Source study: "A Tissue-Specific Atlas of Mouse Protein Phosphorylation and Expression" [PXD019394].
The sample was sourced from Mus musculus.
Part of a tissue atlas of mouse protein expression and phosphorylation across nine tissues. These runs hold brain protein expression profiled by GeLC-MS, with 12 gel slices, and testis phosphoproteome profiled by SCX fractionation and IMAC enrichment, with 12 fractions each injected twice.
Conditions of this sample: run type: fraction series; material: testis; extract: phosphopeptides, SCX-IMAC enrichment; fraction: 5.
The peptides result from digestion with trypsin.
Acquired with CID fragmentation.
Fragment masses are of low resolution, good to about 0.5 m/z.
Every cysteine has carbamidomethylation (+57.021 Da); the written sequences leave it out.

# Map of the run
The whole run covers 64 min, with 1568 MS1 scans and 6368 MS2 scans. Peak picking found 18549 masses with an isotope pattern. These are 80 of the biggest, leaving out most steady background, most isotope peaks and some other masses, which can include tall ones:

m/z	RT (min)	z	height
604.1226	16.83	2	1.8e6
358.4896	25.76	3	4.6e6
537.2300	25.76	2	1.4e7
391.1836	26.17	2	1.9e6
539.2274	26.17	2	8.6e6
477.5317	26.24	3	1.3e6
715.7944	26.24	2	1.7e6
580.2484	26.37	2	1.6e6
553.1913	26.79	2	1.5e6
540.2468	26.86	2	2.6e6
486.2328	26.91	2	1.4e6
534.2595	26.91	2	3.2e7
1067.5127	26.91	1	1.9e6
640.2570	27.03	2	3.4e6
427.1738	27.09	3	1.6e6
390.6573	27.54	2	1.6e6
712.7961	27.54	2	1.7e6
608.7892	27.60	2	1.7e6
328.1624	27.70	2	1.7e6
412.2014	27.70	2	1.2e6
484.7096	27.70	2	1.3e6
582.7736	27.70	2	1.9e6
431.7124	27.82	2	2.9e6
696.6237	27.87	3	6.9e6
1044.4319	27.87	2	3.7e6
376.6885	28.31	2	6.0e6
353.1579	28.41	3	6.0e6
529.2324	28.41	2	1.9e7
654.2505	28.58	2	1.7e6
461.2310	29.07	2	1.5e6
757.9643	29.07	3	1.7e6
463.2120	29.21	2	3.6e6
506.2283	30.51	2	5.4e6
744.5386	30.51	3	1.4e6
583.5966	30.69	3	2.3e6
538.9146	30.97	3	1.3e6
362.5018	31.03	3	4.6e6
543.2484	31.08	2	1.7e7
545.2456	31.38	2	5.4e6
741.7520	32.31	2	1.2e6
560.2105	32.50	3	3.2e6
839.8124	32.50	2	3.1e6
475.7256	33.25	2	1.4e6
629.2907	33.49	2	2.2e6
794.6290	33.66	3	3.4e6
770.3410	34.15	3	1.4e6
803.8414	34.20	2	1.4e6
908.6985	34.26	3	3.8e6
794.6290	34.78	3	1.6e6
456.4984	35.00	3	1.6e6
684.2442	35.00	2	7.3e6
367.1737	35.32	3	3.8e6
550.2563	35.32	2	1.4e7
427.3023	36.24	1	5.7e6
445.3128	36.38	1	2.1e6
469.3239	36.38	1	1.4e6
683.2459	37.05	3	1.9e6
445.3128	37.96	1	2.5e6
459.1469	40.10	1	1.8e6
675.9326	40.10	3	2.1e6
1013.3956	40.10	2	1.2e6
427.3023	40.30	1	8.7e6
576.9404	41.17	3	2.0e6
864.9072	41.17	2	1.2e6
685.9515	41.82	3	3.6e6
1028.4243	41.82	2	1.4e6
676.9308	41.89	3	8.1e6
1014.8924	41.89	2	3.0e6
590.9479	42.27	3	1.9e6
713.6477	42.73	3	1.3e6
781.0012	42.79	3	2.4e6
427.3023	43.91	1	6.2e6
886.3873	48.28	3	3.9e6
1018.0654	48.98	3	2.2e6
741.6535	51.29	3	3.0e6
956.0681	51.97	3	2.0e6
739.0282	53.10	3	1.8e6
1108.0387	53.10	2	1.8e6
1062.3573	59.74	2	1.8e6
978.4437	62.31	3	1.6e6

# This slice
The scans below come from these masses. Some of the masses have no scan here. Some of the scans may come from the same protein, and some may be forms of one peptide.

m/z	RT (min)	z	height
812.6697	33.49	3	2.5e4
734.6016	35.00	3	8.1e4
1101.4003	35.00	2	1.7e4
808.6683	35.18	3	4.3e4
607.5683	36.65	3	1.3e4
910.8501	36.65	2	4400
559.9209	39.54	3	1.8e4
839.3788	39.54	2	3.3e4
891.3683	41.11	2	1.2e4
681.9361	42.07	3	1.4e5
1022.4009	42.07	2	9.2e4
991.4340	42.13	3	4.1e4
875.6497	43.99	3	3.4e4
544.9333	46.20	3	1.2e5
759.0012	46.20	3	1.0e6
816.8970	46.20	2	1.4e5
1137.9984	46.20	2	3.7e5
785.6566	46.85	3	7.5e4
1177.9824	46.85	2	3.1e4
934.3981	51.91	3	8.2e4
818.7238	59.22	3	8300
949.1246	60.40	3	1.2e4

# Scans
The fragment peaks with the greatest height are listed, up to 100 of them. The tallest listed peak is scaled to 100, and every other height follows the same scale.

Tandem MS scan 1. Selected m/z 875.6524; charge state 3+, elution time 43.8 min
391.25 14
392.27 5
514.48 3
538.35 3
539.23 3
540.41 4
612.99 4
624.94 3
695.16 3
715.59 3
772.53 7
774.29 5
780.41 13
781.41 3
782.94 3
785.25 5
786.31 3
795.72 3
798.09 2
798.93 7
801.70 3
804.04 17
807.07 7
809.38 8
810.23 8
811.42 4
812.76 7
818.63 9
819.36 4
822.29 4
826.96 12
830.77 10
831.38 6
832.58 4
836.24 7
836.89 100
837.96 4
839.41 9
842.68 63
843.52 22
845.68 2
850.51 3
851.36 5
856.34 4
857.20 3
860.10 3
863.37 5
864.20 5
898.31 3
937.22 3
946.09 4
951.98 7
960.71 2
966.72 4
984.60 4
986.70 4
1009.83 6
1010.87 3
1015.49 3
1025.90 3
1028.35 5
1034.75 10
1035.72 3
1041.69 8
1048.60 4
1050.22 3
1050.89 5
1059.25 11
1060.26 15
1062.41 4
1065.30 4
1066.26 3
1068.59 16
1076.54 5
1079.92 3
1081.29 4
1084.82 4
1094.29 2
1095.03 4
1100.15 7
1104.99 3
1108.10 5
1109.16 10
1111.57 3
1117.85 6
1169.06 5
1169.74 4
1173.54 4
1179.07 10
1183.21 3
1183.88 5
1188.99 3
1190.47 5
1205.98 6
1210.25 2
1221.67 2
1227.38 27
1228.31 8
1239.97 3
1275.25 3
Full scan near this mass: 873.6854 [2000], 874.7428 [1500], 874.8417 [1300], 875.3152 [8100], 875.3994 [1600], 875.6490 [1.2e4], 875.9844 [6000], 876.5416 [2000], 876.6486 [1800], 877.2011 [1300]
Rank 1: AVSGYQSHDDSS[Phospho]DNS[Phospho]ECSFPFK with an M+1 precursor
Confidence in the match: 0.70
Lower-ranked matches: AVSGYQSHDDSS[Phospho]DNSECS[Phospho]FPFK with an M+1 precursor (prob. 0.10)
Too few site-determining ions to place the modification firmly.
Identified fragments under the best match:
ion	m/z
y3	391.25
y3 isotope	392.27
y4	538.35
y20^3	818.63
prec-98^3	842.68
b18-18^2	1034.75
b10	1060.26
b19-98^2	1068.59
b21-98^2	1190.47
y20^2	1227.38

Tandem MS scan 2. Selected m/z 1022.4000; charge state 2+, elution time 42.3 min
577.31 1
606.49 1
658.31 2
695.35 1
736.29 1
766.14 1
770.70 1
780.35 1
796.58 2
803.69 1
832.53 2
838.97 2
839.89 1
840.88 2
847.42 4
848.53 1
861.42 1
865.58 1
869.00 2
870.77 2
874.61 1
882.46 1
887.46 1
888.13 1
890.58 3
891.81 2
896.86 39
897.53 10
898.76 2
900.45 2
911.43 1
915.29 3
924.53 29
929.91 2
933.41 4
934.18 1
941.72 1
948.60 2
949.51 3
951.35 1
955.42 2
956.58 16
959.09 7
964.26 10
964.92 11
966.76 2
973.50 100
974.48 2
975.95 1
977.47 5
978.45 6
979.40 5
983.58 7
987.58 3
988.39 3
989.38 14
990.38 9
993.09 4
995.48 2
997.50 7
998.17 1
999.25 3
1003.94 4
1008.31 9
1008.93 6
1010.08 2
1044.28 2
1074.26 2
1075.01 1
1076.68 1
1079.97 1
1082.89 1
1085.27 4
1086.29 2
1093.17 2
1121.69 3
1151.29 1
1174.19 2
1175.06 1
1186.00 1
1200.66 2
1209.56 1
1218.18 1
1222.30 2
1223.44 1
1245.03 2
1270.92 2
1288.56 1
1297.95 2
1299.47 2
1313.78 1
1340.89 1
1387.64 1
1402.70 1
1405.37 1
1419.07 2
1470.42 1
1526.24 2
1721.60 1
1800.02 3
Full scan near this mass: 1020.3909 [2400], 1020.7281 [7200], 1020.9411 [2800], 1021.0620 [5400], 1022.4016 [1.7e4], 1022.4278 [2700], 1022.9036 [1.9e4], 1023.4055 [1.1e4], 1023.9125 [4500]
Rank 1: SFEILRGS[Phospho]DGEDS[Phospho]ASGEK
Confidence in the match: 0.45
Lower-ranked matches: SFEILRGS[Phospho]DGEDSAS[Phospho]GEK (prob. 0.25); S[Phospho]FEILRGSDGEDS[Phospho]ASGEK (prob. 0.15); S[Phospho]FEILRGSDGEDSAS[Phospho]GEK (prob. 0.10)
Too few site-determining ions to place the modification firmly.
Identified fragments under the best match:
ion	m/z
y6	658.31
y15^2	840.88
b17-98^2	900.45
prec-98^2	973.50
b9-98	987.58
b9	1085.27
b9 isotope	1086.29
b12-98	1288.56

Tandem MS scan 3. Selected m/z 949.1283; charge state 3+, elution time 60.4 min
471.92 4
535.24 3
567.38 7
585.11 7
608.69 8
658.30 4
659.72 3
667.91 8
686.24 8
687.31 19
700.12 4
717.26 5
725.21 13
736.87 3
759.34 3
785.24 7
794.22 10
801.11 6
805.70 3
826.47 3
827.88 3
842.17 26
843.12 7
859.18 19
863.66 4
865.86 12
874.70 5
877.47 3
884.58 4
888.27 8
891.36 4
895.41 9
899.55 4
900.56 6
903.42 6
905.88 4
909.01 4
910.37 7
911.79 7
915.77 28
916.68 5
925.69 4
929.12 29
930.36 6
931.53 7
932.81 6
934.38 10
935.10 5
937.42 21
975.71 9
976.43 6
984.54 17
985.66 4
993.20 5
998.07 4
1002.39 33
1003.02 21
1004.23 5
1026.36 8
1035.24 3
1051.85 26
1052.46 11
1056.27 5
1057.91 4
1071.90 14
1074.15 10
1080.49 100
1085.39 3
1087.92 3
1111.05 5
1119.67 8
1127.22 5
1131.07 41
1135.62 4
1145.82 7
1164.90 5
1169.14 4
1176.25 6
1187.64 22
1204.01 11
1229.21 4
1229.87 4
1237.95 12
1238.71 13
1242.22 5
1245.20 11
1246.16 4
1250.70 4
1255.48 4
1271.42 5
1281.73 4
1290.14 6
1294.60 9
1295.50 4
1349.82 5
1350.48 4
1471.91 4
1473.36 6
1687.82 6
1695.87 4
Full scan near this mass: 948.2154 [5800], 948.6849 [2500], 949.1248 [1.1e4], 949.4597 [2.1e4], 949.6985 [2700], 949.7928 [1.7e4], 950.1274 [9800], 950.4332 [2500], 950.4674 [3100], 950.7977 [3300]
Rank 1: [Carbamyl]-TILTLTGVSSLEDVKSNQESDCMFK
Confidence in the match: 0.85
Lower-ranked matches: none close
Identified fragments:
ion	m/z
b4	471.92
b6	686.24
b13^2 or y11^2	687.31
y5	700.12
b7-18	725.21
y13^2	794.22
b8	842.17
b8 isotope	843.12
y14^2	859.18
b9	929.12
y17^2	1002.39
y18^2	1051.85
y19-17^2 or y19-18^2	1071.90
y19^2	1080.49
b21^2 or y20^2	1131.07
y21^2	1187.64
y22^2	1237.95
y10	1245.20
y10 isotope	1246.16
y23^2	1294.60

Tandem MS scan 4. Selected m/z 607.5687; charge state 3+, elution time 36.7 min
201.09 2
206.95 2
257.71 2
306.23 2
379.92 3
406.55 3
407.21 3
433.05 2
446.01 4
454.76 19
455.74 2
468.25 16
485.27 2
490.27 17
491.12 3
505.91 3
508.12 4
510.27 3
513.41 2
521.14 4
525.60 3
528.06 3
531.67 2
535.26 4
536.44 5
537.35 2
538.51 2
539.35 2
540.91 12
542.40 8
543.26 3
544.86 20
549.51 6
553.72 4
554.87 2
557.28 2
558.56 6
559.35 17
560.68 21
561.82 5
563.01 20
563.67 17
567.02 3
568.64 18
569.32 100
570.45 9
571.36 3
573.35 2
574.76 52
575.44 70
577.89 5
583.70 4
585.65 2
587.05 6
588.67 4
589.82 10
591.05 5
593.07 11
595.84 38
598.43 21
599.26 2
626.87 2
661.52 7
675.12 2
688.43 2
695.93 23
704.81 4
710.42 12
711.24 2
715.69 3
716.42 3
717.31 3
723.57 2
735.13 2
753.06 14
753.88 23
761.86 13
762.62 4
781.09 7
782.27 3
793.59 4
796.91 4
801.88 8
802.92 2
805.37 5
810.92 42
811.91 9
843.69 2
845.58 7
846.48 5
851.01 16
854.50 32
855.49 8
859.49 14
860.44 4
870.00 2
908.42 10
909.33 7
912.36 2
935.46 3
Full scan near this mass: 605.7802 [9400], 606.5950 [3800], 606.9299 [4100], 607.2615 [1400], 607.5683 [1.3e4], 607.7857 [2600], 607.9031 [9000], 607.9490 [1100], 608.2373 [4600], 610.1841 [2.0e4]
Rank 1: LSNSS[Phospho]LCS[Phospho]IEEEHR
Confidence in the match: 0.90
Lower-ranked matches: LSNS[Phospho]SLCS[Phospho]IEEEHR (prob. 0.10)
Too few site-determining ions to place the modification firmly.
Identified fragments under the best match:
ion	m/z
b2	201.09
y7^2	490.27
b5	569.32
prec-98^3	574.76
y10^2	710.42
y11^2	753.88
y12-98^2	761.86
y12-18^2	801.88
y12^2	810.92
y13^2	854.50

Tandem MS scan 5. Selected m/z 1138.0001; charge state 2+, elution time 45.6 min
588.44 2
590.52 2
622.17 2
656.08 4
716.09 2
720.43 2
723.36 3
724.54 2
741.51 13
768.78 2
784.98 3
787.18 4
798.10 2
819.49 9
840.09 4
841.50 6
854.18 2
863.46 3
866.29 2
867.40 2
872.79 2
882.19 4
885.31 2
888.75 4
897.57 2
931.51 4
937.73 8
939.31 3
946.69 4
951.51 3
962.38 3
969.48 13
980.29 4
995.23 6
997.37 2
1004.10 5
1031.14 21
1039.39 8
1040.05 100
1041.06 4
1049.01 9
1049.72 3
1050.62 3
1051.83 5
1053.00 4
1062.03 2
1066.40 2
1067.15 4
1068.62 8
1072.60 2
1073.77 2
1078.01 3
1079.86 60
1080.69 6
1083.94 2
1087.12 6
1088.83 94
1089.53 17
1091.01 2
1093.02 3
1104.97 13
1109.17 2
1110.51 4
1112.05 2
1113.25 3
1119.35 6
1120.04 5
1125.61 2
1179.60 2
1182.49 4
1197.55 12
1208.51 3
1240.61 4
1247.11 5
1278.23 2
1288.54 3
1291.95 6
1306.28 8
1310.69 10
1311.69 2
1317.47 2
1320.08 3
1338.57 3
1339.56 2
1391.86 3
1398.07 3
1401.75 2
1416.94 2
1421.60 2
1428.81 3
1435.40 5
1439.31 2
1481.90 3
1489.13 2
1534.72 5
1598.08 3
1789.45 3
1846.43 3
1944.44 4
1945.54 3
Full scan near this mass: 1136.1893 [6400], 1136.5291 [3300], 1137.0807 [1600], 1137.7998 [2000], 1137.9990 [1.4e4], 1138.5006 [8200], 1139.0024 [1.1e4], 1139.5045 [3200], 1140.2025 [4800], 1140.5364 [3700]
Rank 1: AVDS[Phospho]SS[Phospho]EEIEVEVPVVDRR
Confidence in the match: 0.50
Lower-ranked matches: AVDSS[Phospho]S[Phospho]EEIEVEVPVVDRR (prob. 0.35); AVDS[Phospho]S[Phospho]SEEIEVEVPVVDRR (prob. 0.15)
Too few site-determining ions to place the modification firmly.
Identified fragments under the best match:
ion	m/z
y12^2	720.43
y6-18	723.36
y6	741.51
y13^2	784.98
y14-98^2	819.49
y8-18	951.51
y8	969.48
b9-98	980.29
y9	1068.62
prec-98^2	1088.83
y10-18	1179.60
y10	1197.55
b11-98	1208.51
b11	1306.28
y11	1310.69
y11 isotope	1311.69
b12	1435.40

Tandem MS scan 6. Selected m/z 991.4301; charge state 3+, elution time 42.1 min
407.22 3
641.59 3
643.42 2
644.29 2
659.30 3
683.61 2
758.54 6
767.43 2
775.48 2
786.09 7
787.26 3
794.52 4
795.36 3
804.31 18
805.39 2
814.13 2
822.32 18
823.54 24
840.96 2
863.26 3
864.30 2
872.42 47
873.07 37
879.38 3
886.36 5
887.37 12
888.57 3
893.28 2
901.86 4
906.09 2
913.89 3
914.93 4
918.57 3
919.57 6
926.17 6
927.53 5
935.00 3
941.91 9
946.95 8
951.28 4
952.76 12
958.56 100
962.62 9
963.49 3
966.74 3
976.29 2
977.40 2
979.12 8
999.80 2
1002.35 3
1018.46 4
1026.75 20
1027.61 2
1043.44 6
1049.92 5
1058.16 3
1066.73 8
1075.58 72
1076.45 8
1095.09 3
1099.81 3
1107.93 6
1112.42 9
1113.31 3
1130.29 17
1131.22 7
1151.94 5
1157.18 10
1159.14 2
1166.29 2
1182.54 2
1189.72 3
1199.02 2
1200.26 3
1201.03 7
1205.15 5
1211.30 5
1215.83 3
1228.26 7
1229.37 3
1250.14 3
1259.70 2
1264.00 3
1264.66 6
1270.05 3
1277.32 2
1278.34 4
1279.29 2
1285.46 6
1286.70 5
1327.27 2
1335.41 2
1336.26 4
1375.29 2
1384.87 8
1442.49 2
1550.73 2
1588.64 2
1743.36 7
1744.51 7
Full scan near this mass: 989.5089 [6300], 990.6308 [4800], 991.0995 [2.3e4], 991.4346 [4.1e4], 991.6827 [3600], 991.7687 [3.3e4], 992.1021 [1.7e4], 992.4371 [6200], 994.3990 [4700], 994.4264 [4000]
Rank 1: EAQDKSYPQT[Phospho]PPPS[Phospho]PSVDEPNMLVGK with an M+1 precursor
Confidence in the match: 0.55
Lower-ranked matches: EAQDKSYPQ[Deamidated]T[Phospho]PPPSPS[Phospho]VDEPNMLVGK (prob. 0.40)
Identified fragments under the best match:
ion	m/z
y6-17	644.29
b6	659.30
b7-18	804.31
b7-18 isotope	805.39
b7	822.32
y16-98^2 or y15^2	823.54
y16^2	872.42
y8	887.37
y17-98^2	913.89
prec-98^3	958.56
y17^2	962.62
y9	1002.35
y18^2 or y19-98^2	1026.75
y19-18^2 or y19-17^2	1066.73
y19^2	1075.58
b10-98	1130.29
b10-98 isotope	1131.22
y20^2	1157.18
b10	1228.26
y22^2	1264.66
y12	1285.46
b24^2	1384.87
b14-98	1588.64

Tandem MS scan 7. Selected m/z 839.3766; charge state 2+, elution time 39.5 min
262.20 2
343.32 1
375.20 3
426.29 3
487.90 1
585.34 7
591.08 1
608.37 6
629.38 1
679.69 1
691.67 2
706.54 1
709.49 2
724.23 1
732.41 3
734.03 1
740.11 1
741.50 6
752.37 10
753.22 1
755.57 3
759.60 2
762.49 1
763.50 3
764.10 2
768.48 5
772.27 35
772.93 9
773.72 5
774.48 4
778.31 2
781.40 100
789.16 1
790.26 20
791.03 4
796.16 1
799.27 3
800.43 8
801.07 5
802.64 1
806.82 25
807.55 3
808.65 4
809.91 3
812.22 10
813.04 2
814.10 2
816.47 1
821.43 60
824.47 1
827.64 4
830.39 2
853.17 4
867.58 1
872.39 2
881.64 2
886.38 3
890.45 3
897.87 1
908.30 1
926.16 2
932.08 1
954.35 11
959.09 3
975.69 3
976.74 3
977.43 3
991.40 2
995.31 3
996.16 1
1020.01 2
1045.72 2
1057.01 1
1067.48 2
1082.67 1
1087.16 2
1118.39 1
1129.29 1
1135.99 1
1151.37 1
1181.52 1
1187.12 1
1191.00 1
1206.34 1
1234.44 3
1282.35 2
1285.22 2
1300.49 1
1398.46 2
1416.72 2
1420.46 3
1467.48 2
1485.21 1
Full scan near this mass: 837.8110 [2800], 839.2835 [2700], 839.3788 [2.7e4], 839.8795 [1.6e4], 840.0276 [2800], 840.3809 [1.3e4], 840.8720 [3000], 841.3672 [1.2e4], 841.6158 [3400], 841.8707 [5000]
Rank 1: EKADS[Phospho]LTTS[Phospho]PILSR
Confidence in the match: 0.95
Lower-ranked matches: none close
Identified fragments:
ion	m/z
y3	375.20
b4-18	426.29
y5	585.34
y6	752.37
y6 isotope	753.22
y7-98	755.57
prec-98^2	790.26
y7	853.17
y8	954.35
b9-98	995.31
b9-98 isotope	996.16
y9	1067.48
y10	1234.44
b12-18	1398.46
y12	1420.46

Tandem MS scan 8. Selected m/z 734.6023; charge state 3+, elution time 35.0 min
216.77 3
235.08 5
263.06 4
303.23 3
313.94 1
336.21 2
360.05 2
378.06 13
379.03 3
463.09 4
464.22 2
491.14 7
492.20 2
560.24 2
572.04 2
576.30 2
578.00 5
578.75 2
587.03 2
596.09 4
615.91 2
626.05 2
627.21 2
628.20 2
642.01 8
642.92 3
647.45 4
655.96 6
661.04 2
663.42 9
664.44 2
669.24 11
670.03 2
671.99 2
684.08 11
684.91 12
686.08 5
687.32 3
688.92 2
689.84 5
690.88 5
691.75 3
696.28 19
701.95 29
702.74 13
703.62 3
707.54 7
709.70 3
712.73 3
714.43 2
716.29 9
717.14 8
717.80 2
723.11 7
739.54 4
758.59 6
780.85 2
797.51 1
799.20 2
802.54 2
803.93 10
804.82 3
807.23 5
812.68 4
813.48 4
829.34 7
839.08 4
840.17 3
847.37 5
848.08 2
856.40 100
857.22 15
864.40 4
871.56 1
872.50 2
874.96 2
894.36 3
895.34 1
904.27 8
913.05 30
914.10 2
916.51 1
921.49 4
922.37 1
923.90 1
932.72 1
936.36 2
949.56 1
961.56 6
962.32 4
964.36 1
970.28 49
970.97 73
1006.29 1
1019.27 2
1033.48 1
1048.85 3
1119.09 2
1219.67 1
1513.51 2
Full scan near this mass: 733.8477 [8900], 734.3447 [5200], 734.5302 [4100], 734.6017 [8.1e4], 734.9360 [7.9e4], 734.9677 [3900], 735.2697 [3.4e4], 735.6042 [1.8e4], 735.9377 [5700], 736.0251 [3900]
Rank 1: DFDISEQNDS[Phospho]S[Phospho]DEEKQR
Confidence in the match: 0.98
Lower-ranked matches: none close
Identified fragments:
ion	m/z
a2	235.08
b2	263.06
y2	303.23
b3-18	360.05
b3	378.06
b3 isotope	379.03
b4	491.14
b4 isotope	492.20
y10^2	684.08
y16^3	696.28
prec-98^3	701.95
y12-18^2	803.93
y13^2	856.40
y14-17^2 or y14-18^2	904.27
y14^2	913.05
y15-98^2	921.49
y15^2	970.28
b12	1513.51

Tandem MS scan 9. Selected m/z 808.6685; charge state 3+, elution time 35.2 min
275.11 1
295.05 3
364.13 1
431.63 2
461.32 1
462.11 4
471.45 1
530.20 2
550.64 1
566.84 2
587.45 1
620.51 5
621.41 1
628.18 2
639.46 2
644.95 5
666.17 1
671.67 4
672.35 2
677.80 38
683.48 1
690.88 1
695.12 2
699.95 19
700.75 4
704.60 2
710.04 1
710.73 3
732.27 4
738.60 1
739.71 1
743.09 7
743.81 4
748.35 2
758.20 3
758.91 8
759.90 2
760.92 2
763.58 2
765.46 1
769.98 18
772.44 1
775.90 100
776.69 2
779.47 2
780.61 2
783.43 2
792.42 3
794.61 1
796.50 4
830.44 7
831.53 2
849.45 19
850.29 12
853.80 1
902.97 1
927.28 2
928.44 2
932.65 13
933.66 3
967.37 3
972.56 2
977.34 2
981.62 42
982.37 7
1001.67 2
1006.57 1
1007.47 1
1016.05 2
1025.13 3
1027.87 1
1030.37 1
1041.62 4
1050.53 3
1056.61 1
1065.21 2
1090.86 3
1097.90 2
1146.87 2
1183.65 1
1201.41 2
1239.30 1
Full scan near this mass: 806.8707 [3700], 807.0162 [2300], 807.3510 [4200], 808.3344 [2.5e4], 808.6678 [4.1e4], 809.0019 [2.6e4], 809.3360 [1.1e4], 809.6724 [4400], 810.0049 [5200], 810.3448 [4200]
Rank 1: MYS[Phospho]PS[Phospho]PSDGPASQQPLPNHPR with an M+1 precursor
Confidence in the match: 0.95
Lower-ranked matches: none close
Identified fragments:
ion	m/z
b2	295.05
b3	462.11
b5-98	628.18
y12^2	671.67
y19-98^3	677.80
y13^2	699.95
y20-18^3	758.91
prec-98^3	775.90
y7	830.44
y7 isotope	831.53
y16^2	849.45
y18-98^2 or y17^2	932.65
y18^2	981.62
y19-98^2	1016.05
b8	1025.13

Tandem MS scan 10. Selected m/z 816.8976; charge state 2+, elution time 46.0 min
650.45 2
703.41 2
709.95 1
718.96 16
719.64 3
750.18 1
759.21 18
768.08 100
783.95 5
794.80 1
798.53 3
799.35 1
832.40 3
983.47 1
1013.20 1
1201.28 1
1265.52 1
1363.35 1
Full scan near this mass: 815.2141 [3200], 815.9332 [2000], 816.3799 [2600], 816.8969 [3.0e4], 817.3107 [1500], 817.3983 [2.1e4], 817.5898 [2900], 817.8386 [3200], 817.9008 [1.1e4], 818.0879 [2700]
Rank 1: RLS[Phospho]NVS[Phospho]LTGLGTVR
Confidence in the match: 0.85
Lower-ranked matches: none close
Identified fragments:
ion	m/z
b5	650.45
prec-98^2	768.08
y8-18	798.53
b7-98	832.40
y12-98	1265.52

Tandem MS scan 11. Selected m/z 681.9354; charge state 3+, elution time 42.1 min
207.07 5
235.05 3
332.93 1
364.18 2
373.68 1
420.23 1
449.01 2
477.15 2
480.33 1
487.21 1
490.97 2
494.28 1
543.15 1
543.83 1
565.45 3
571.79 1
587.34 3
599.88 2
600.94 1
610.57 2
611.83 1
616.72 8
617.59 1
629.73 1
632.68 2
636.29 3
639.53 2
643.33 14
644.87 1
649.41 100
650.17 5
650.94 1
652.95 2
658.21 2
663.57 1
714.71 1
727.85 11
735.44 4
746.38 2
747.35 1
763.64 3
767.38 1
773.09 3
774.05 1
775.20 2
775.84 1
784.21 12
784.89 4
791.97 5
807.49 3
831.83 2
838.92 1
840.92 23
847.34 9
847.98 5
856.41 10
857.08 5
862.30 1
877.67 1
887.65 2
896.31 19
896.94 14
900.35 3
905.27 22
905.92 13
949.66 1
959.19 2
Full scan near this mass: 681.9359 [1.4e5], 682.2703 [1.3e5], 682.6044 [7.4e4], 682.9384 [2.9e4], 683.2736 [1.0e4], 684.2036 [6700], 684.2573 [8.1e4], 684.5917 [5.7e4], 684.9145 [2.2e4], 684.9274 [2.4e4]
Rank 1: SFEILRGS[Phospho]DGEDS[Phospho]ASGEK
Confidence in the match: 0.85
Lower-ranked matches: SFEILRGS[Phospho]DGEDSAS[Phospho]GEK (prob. 0.10)
Too few site-determining ions to place the modification firmly.
Identified fragments under the best match:
ion	m/z
a2	207.07
b2	235.05
b3	364.18
b11-98^2	587.34
b11^2	636.29
prec-98^3	649.41
y13^2	727.85
y14-98^2	735.44
b14-98^2	763.64
y7	773.09
y7 isotope	774.05
y14^2	784.21
y15-98^2	791.97
b15-98^2	807.49
y15^2	840.92
b15-18^2	847.34
b15^2 or y16-98^2	856.41
y16-18^2	896.31
b17-98^2	900.35
y16^2	905.27
y9	959.19

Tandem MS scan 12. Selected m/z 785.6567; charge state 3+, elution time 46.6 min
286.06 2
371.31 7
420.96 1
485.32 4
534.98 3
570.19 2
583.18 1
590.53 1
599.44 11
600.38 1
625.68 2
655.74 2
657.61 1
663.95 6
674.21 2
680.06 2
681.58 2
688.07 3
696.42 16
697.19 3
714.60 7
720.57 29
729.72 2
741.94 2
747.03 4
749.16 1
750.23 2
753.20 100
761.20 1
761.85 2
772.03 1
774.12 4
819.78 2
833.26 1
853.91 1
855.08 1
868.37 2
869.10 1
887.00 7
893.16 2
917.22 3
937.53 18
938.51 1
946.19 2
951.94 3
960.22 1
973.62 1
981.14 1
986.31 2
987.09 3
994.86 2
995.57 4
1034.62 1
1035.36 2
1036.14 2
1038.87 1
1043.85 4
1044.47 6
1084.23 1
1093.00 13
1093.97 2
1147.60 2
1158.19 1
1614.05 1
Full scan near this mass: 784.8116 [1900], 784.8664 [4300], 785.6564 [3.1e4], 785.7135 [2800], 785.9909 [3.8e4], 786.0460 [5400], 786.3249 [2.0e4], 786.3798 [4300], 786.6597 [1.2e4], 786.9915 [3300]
Rank 1: AVDS[Phospho]S[Phospho]S[Phospho]EEIEVEVPVVDRR
Confidence in the match: 0.98
Lower-ranked matches: none close
Identified fragments:
ion	m/z
y6^2	371.31
y8^2	485.32
y9^2	534.98
y10^2	599.44
y17-98^3	696.42
y12^2	720.57
prec-98^3	753.20
y14-98^2	819.78
y15^2	951.94
y16^2	1035.36
y17-98^2	1043.85
y17^2	1093.00

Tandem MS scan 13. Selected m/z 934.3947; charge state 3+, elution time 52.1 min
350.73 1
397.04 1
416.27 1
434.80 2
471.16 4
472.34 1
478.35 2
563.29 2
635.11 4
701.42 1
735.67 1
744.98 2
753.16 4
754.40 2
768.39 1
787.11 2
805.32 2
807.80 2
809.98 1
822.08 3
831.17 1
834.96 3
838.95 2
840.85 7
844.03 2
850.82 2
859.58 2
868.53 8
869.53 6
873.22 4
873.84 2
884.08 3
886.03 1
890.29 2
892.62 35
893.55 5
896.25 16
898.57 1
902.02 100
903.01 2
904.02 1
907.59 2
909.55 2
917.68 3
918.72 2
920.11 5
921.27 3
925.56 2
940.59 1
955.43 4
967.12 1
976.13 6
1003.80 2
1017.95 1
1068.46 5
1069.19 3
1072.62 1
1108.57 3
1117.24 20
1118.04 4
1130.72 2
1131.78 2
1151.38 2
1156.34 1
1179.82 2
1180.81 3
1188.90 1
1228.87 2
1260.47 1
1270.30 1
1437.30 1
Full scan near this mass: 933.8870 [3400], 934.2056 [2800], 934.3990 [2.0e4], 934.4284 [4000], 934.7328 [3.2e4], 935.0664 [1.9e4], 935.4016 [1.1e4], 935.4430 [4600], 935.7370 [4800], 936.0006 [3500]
Rank 1: SPCGS[Phospho]PGQS[Phospho]PPTGYSILSPAHFSGPR
Confidence in the match: 0.80
Lower-ranked matches: S[Phospho]PCGSPGQS[Phospho]PPTGYSILSPAHFSGPR (prob. 0.20)
Too few site-determining ions to place the modification firmly.
Identified fragments under the best match:
ion	m/z
y8^2	434.80
b5-98	471.16
b5-98 isotope	472.34
y16-18^2	834.96
y8	868.53
y17^2	892.62
prec-98^3	902.02
y9	955.43
y18^2	976.13
y21^2	1117.24

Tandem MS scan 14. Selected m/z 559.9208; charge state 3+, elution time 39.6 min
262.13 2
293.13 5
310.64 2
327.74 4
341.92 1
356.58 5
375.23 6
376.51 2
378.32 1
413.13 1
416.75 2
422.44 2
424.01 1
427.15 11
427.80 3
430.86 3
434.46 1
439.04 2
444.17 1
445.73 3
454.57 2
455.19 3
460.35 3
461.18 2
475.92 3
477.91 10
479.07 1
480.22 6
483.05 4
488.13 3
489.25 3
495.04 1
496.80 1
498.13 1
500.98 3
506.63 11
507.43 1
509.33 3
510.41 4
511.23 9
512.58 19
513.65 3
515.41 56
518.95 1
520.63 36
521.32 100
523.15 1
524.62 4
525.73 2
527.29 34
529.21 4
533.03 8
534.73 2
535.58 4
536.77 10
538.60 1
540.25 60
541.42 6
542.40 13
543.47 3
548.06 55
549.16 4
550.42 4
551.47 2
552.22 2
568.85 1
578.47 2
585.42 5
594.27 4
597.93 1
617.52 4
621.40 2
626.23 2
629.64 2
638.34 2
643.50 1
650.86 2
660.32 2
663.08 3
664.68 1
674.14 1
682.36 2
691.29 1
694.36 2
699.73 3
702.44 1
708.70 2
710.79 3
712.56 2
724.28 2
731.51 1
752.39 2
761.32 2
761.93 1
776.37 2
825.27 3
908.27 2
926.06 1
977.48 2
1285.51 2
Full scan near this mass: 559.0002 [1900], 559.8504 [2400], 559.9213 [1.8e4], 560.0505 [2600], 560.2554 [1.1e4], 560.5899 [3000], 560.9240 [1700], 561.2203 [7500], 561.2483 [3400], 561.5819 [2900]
Rank 1: EKADS[Phospho]LTTS[Phospho]PILSR
Confidence in the match: 0.98
Lower-ranked matches: none close
Identified fragments:
ion	m/z
y2	262.13
y6-98^2	327.74
y3	375.23
y7^2 or b4-17	427.15
y8^2	477.91
y13-18^3 or y13-17^3	511.23
prec-98^3	527.29
y5	585.42
b5-17	594.27
y12^2	710.79
b7	825.27

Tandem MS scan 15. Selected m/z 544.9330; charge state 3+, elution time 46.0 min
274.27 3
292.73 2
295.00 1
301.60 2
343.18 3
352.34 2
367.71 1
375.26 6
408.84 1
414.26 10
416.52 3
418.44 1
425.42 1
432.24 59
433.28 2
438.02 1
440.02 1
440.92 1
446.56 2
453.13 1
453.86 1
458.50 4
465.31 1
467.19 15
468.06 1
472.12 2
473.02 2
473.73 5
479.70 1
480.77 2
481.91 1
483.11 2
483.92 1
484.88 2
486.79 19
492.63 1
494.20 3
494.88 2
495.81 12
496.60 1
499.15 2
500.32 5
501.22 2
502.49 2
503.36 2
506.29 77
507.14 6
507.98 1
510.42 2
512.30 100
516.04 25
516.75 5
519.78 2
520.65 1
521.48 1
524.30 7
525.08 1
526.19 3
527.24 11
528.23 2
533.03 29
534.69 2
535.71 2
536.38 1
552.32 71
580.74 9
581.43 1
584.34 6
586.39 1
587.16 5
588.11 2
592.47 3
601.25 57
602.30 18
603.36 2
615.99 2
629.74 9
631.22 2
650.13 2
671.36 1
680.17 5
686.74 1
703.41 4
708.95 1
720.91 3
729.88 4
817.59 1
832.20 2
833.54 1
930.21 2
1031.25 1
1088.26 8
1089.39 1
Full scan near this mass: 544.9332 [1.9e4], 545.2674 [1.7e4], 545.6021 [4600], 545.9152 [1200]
Rank 1: RLS[Phospho]NVS[Phospho]LTGLGTVR
Confidence in the match: 0.98
Lower-ranked matches: none close
Identified fragments:
ion	m/z
y2	274.27
y3	375.26
y4-18	414.26
y4	432.24
y4 isotope	433.28
b8-98^2	467.19
b9-98^2	495.81
prec-98^3	512.30
b8^2	516.04
y5-18	527.24
y5-18 isotope	528.23
y10-18^2 or b4-18	533.03
b5-98 or b10-98^2	552.32
b11-98^2	580.74
y6-18	584.34
b10^2	601.25
b11^2	629.74
b5	650.13
y7	703.41
b7	930.21
b9	1088.26
b9 isotope	1089.39

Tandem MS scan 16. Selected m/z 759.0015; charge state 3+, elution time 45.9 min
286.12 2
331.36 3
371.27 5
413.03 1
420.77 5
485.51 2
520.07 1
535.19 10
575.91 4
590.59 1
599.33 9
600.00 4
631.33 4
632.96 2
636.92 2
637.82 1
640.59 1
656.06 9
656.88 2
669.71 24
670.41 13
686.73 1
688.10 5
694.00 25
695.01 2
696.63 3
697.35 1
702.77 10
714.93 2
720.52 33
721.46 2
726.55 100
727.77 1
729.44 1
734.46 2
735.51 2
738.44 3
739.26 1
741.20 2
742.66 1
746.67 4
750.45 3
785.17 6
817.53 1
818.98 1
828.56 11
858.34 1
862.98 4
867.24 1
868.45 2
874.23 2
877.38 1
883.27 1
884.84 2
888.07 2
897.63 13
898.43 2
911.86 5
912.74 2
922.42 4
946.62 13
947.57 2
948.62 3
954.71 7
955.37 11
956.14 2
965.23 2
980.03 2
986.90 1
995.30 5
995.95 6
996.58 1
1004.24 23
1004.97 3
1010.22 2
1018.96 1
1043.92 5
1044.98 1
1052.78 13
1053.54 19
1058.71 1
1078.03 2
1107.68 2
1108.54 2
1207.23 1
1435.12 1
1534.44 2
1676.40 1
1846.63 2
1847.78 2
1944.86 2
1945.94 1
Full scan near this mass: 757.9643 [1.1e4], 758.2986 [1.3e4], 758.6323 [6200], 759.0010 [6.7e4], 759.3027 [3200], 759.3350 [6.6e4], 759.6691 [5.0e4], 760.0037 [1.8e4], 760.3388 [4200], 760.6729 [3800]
Rank 1: AVDS[Phospho]SS[Phospho]EEIEVEVPVVDRR
Confidence in the match: 0.50
Lower-ranked matches: AVDS[Phospho]S[Phospho]SEEIEVEVPVVDRR (prob. 0.50)
Too few site-determining ions to place the modification firmly.
Identified fragments under the best match:
ion	m/z
y2	331.36
y6^2	371.27
y7^2	420.77
y9^2	535.19
y15-98^3	575.91
y10^2	599.33
y11^2	656.06
b12-98^2 or y17-98^3	669.71
y18-98^3 or y17^3	702.77
y12^2	720.52
prec-98^3	726.55
y18^3	735.51
y13^2	785.17
y15-98^2	862.98
y15^2	911.86
y16-98^2	946.62
b8	965.23
y16^2	995.30
y17-98^2	1004.24
y17-18^2	1043.92
y17^2	1052.78
b17	1944.86
b17 isotope	1945.94

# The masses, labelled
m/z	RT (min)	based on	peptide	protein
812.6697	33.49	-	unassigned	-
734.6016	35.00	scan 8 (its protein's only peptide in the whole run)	DFDISEQNDS[Phospho]S[Phospho]DEEKQR	Dnajc1 (rests on one peptide)
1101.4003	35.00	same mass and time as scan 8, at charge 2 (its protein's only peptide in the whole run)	DFDISEQNDS[Phospho]S[Phospho]DEEKQR	Dnajc1 (rests on one peptide)
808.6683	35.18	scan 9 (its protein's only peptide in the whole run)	MYS[Phospho]PS[Phospho]PSDGPASQQPLPNHPR with an M+1 precursor	Sec16a (rests on one peptide)
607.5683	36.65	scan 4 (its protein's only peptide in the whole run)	LSNSS[Phospho]LCS[Phospho]IEEEHR (site uncertain)	Ralgapa2 (rests on one peptide)
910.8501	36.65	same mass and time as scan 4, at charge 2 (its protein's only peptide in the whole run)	LSNSS[Phospho]LCS[Phospho]IEEEHR (site uncertain)	Ralgapa2 (rests on one peptide)
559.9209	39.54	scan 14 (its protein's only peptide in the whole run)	EKADS[Phospho]LTTS[Phospho]PILSR	Intu (rests on one peptide)
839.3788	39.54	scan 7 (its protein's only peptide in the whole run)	EKADS[Phospho]LTTS[Phospho]PILSR	Intu (rests on one peptide)
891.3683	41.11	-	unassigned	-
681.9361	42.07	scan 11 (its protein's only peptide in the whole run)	SFEILRGS[Phospho]DGEDS[Phospho]ASGEK (site uncertain)	Espl1 (rests on one peptide)
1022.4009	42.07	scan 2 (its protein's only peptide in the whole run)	SFEILRGS[Phospho]DGEDS[Phospho]ASGEK (site uncertain)	Espl1 (rests on one peptide)
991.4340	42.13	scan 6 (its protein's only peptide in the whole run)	EAQDKSYPQT[Phospho]PPPS[Phospho]PSVDEPNMLVGK with an M+1 precursor (modification uncertain)	Vps13d (rests on one peptide)
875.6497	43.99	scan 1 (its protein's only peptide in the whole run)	AVSGYQSHDDSS[Phospho]DNS[Phospho]ECSFPFK with an M+1 precursor (uncertain)	Zmym2, if the peptide is right (rests on one peptide)
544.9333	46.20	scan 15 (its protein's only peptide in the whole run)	RLS[Phospho]NVS[Phospho]LTGLGTVR	Prkd1 (rests on one peptide)
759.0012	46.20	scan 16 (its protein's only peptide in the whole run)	AVDS[Phospho]SS[Phospho]EEIEVEVPVVDRR (site uncertain)	Fam169a (rests on one peptide)
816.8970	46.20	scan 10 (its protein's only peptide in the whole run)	RLS[Phospho]NVS[Phospho]LTGLGTVR	Prkd1 (rests on one peptide)
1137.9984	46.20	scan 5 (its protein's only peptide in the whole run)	AVDS[Phospho]SS[Phospho]EEIEVEVPVVDRR (site uncertain)	Fam169a (rests on one peptide)
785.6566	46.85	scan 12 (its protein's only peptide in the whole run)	AVDS[Phospho]S[Phospho]S[Phospho]EEIEVEVPVVDRR	Fam169a (rests on one peptide)
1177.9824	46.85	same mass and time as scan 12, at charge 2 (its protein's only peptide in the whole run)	AVDS[Phospho]S[Phospho]S[Phospho]EEIEVEVPVVDRR	Fam169a (rests on one peptide)
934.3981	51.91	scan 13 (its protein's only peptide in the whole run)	SPCGS[Phospho]PGQS[Phospho]PPTGYSILSPAHFSGPR (site uncertain)	Heca (rests on one peptide)
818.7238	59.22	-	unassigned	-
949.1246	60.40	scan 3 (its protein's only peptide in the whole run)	[Carbamyl]-TILTLTGVSSLEDVKSNQESDCMFK	Pgp (rests on one peptide)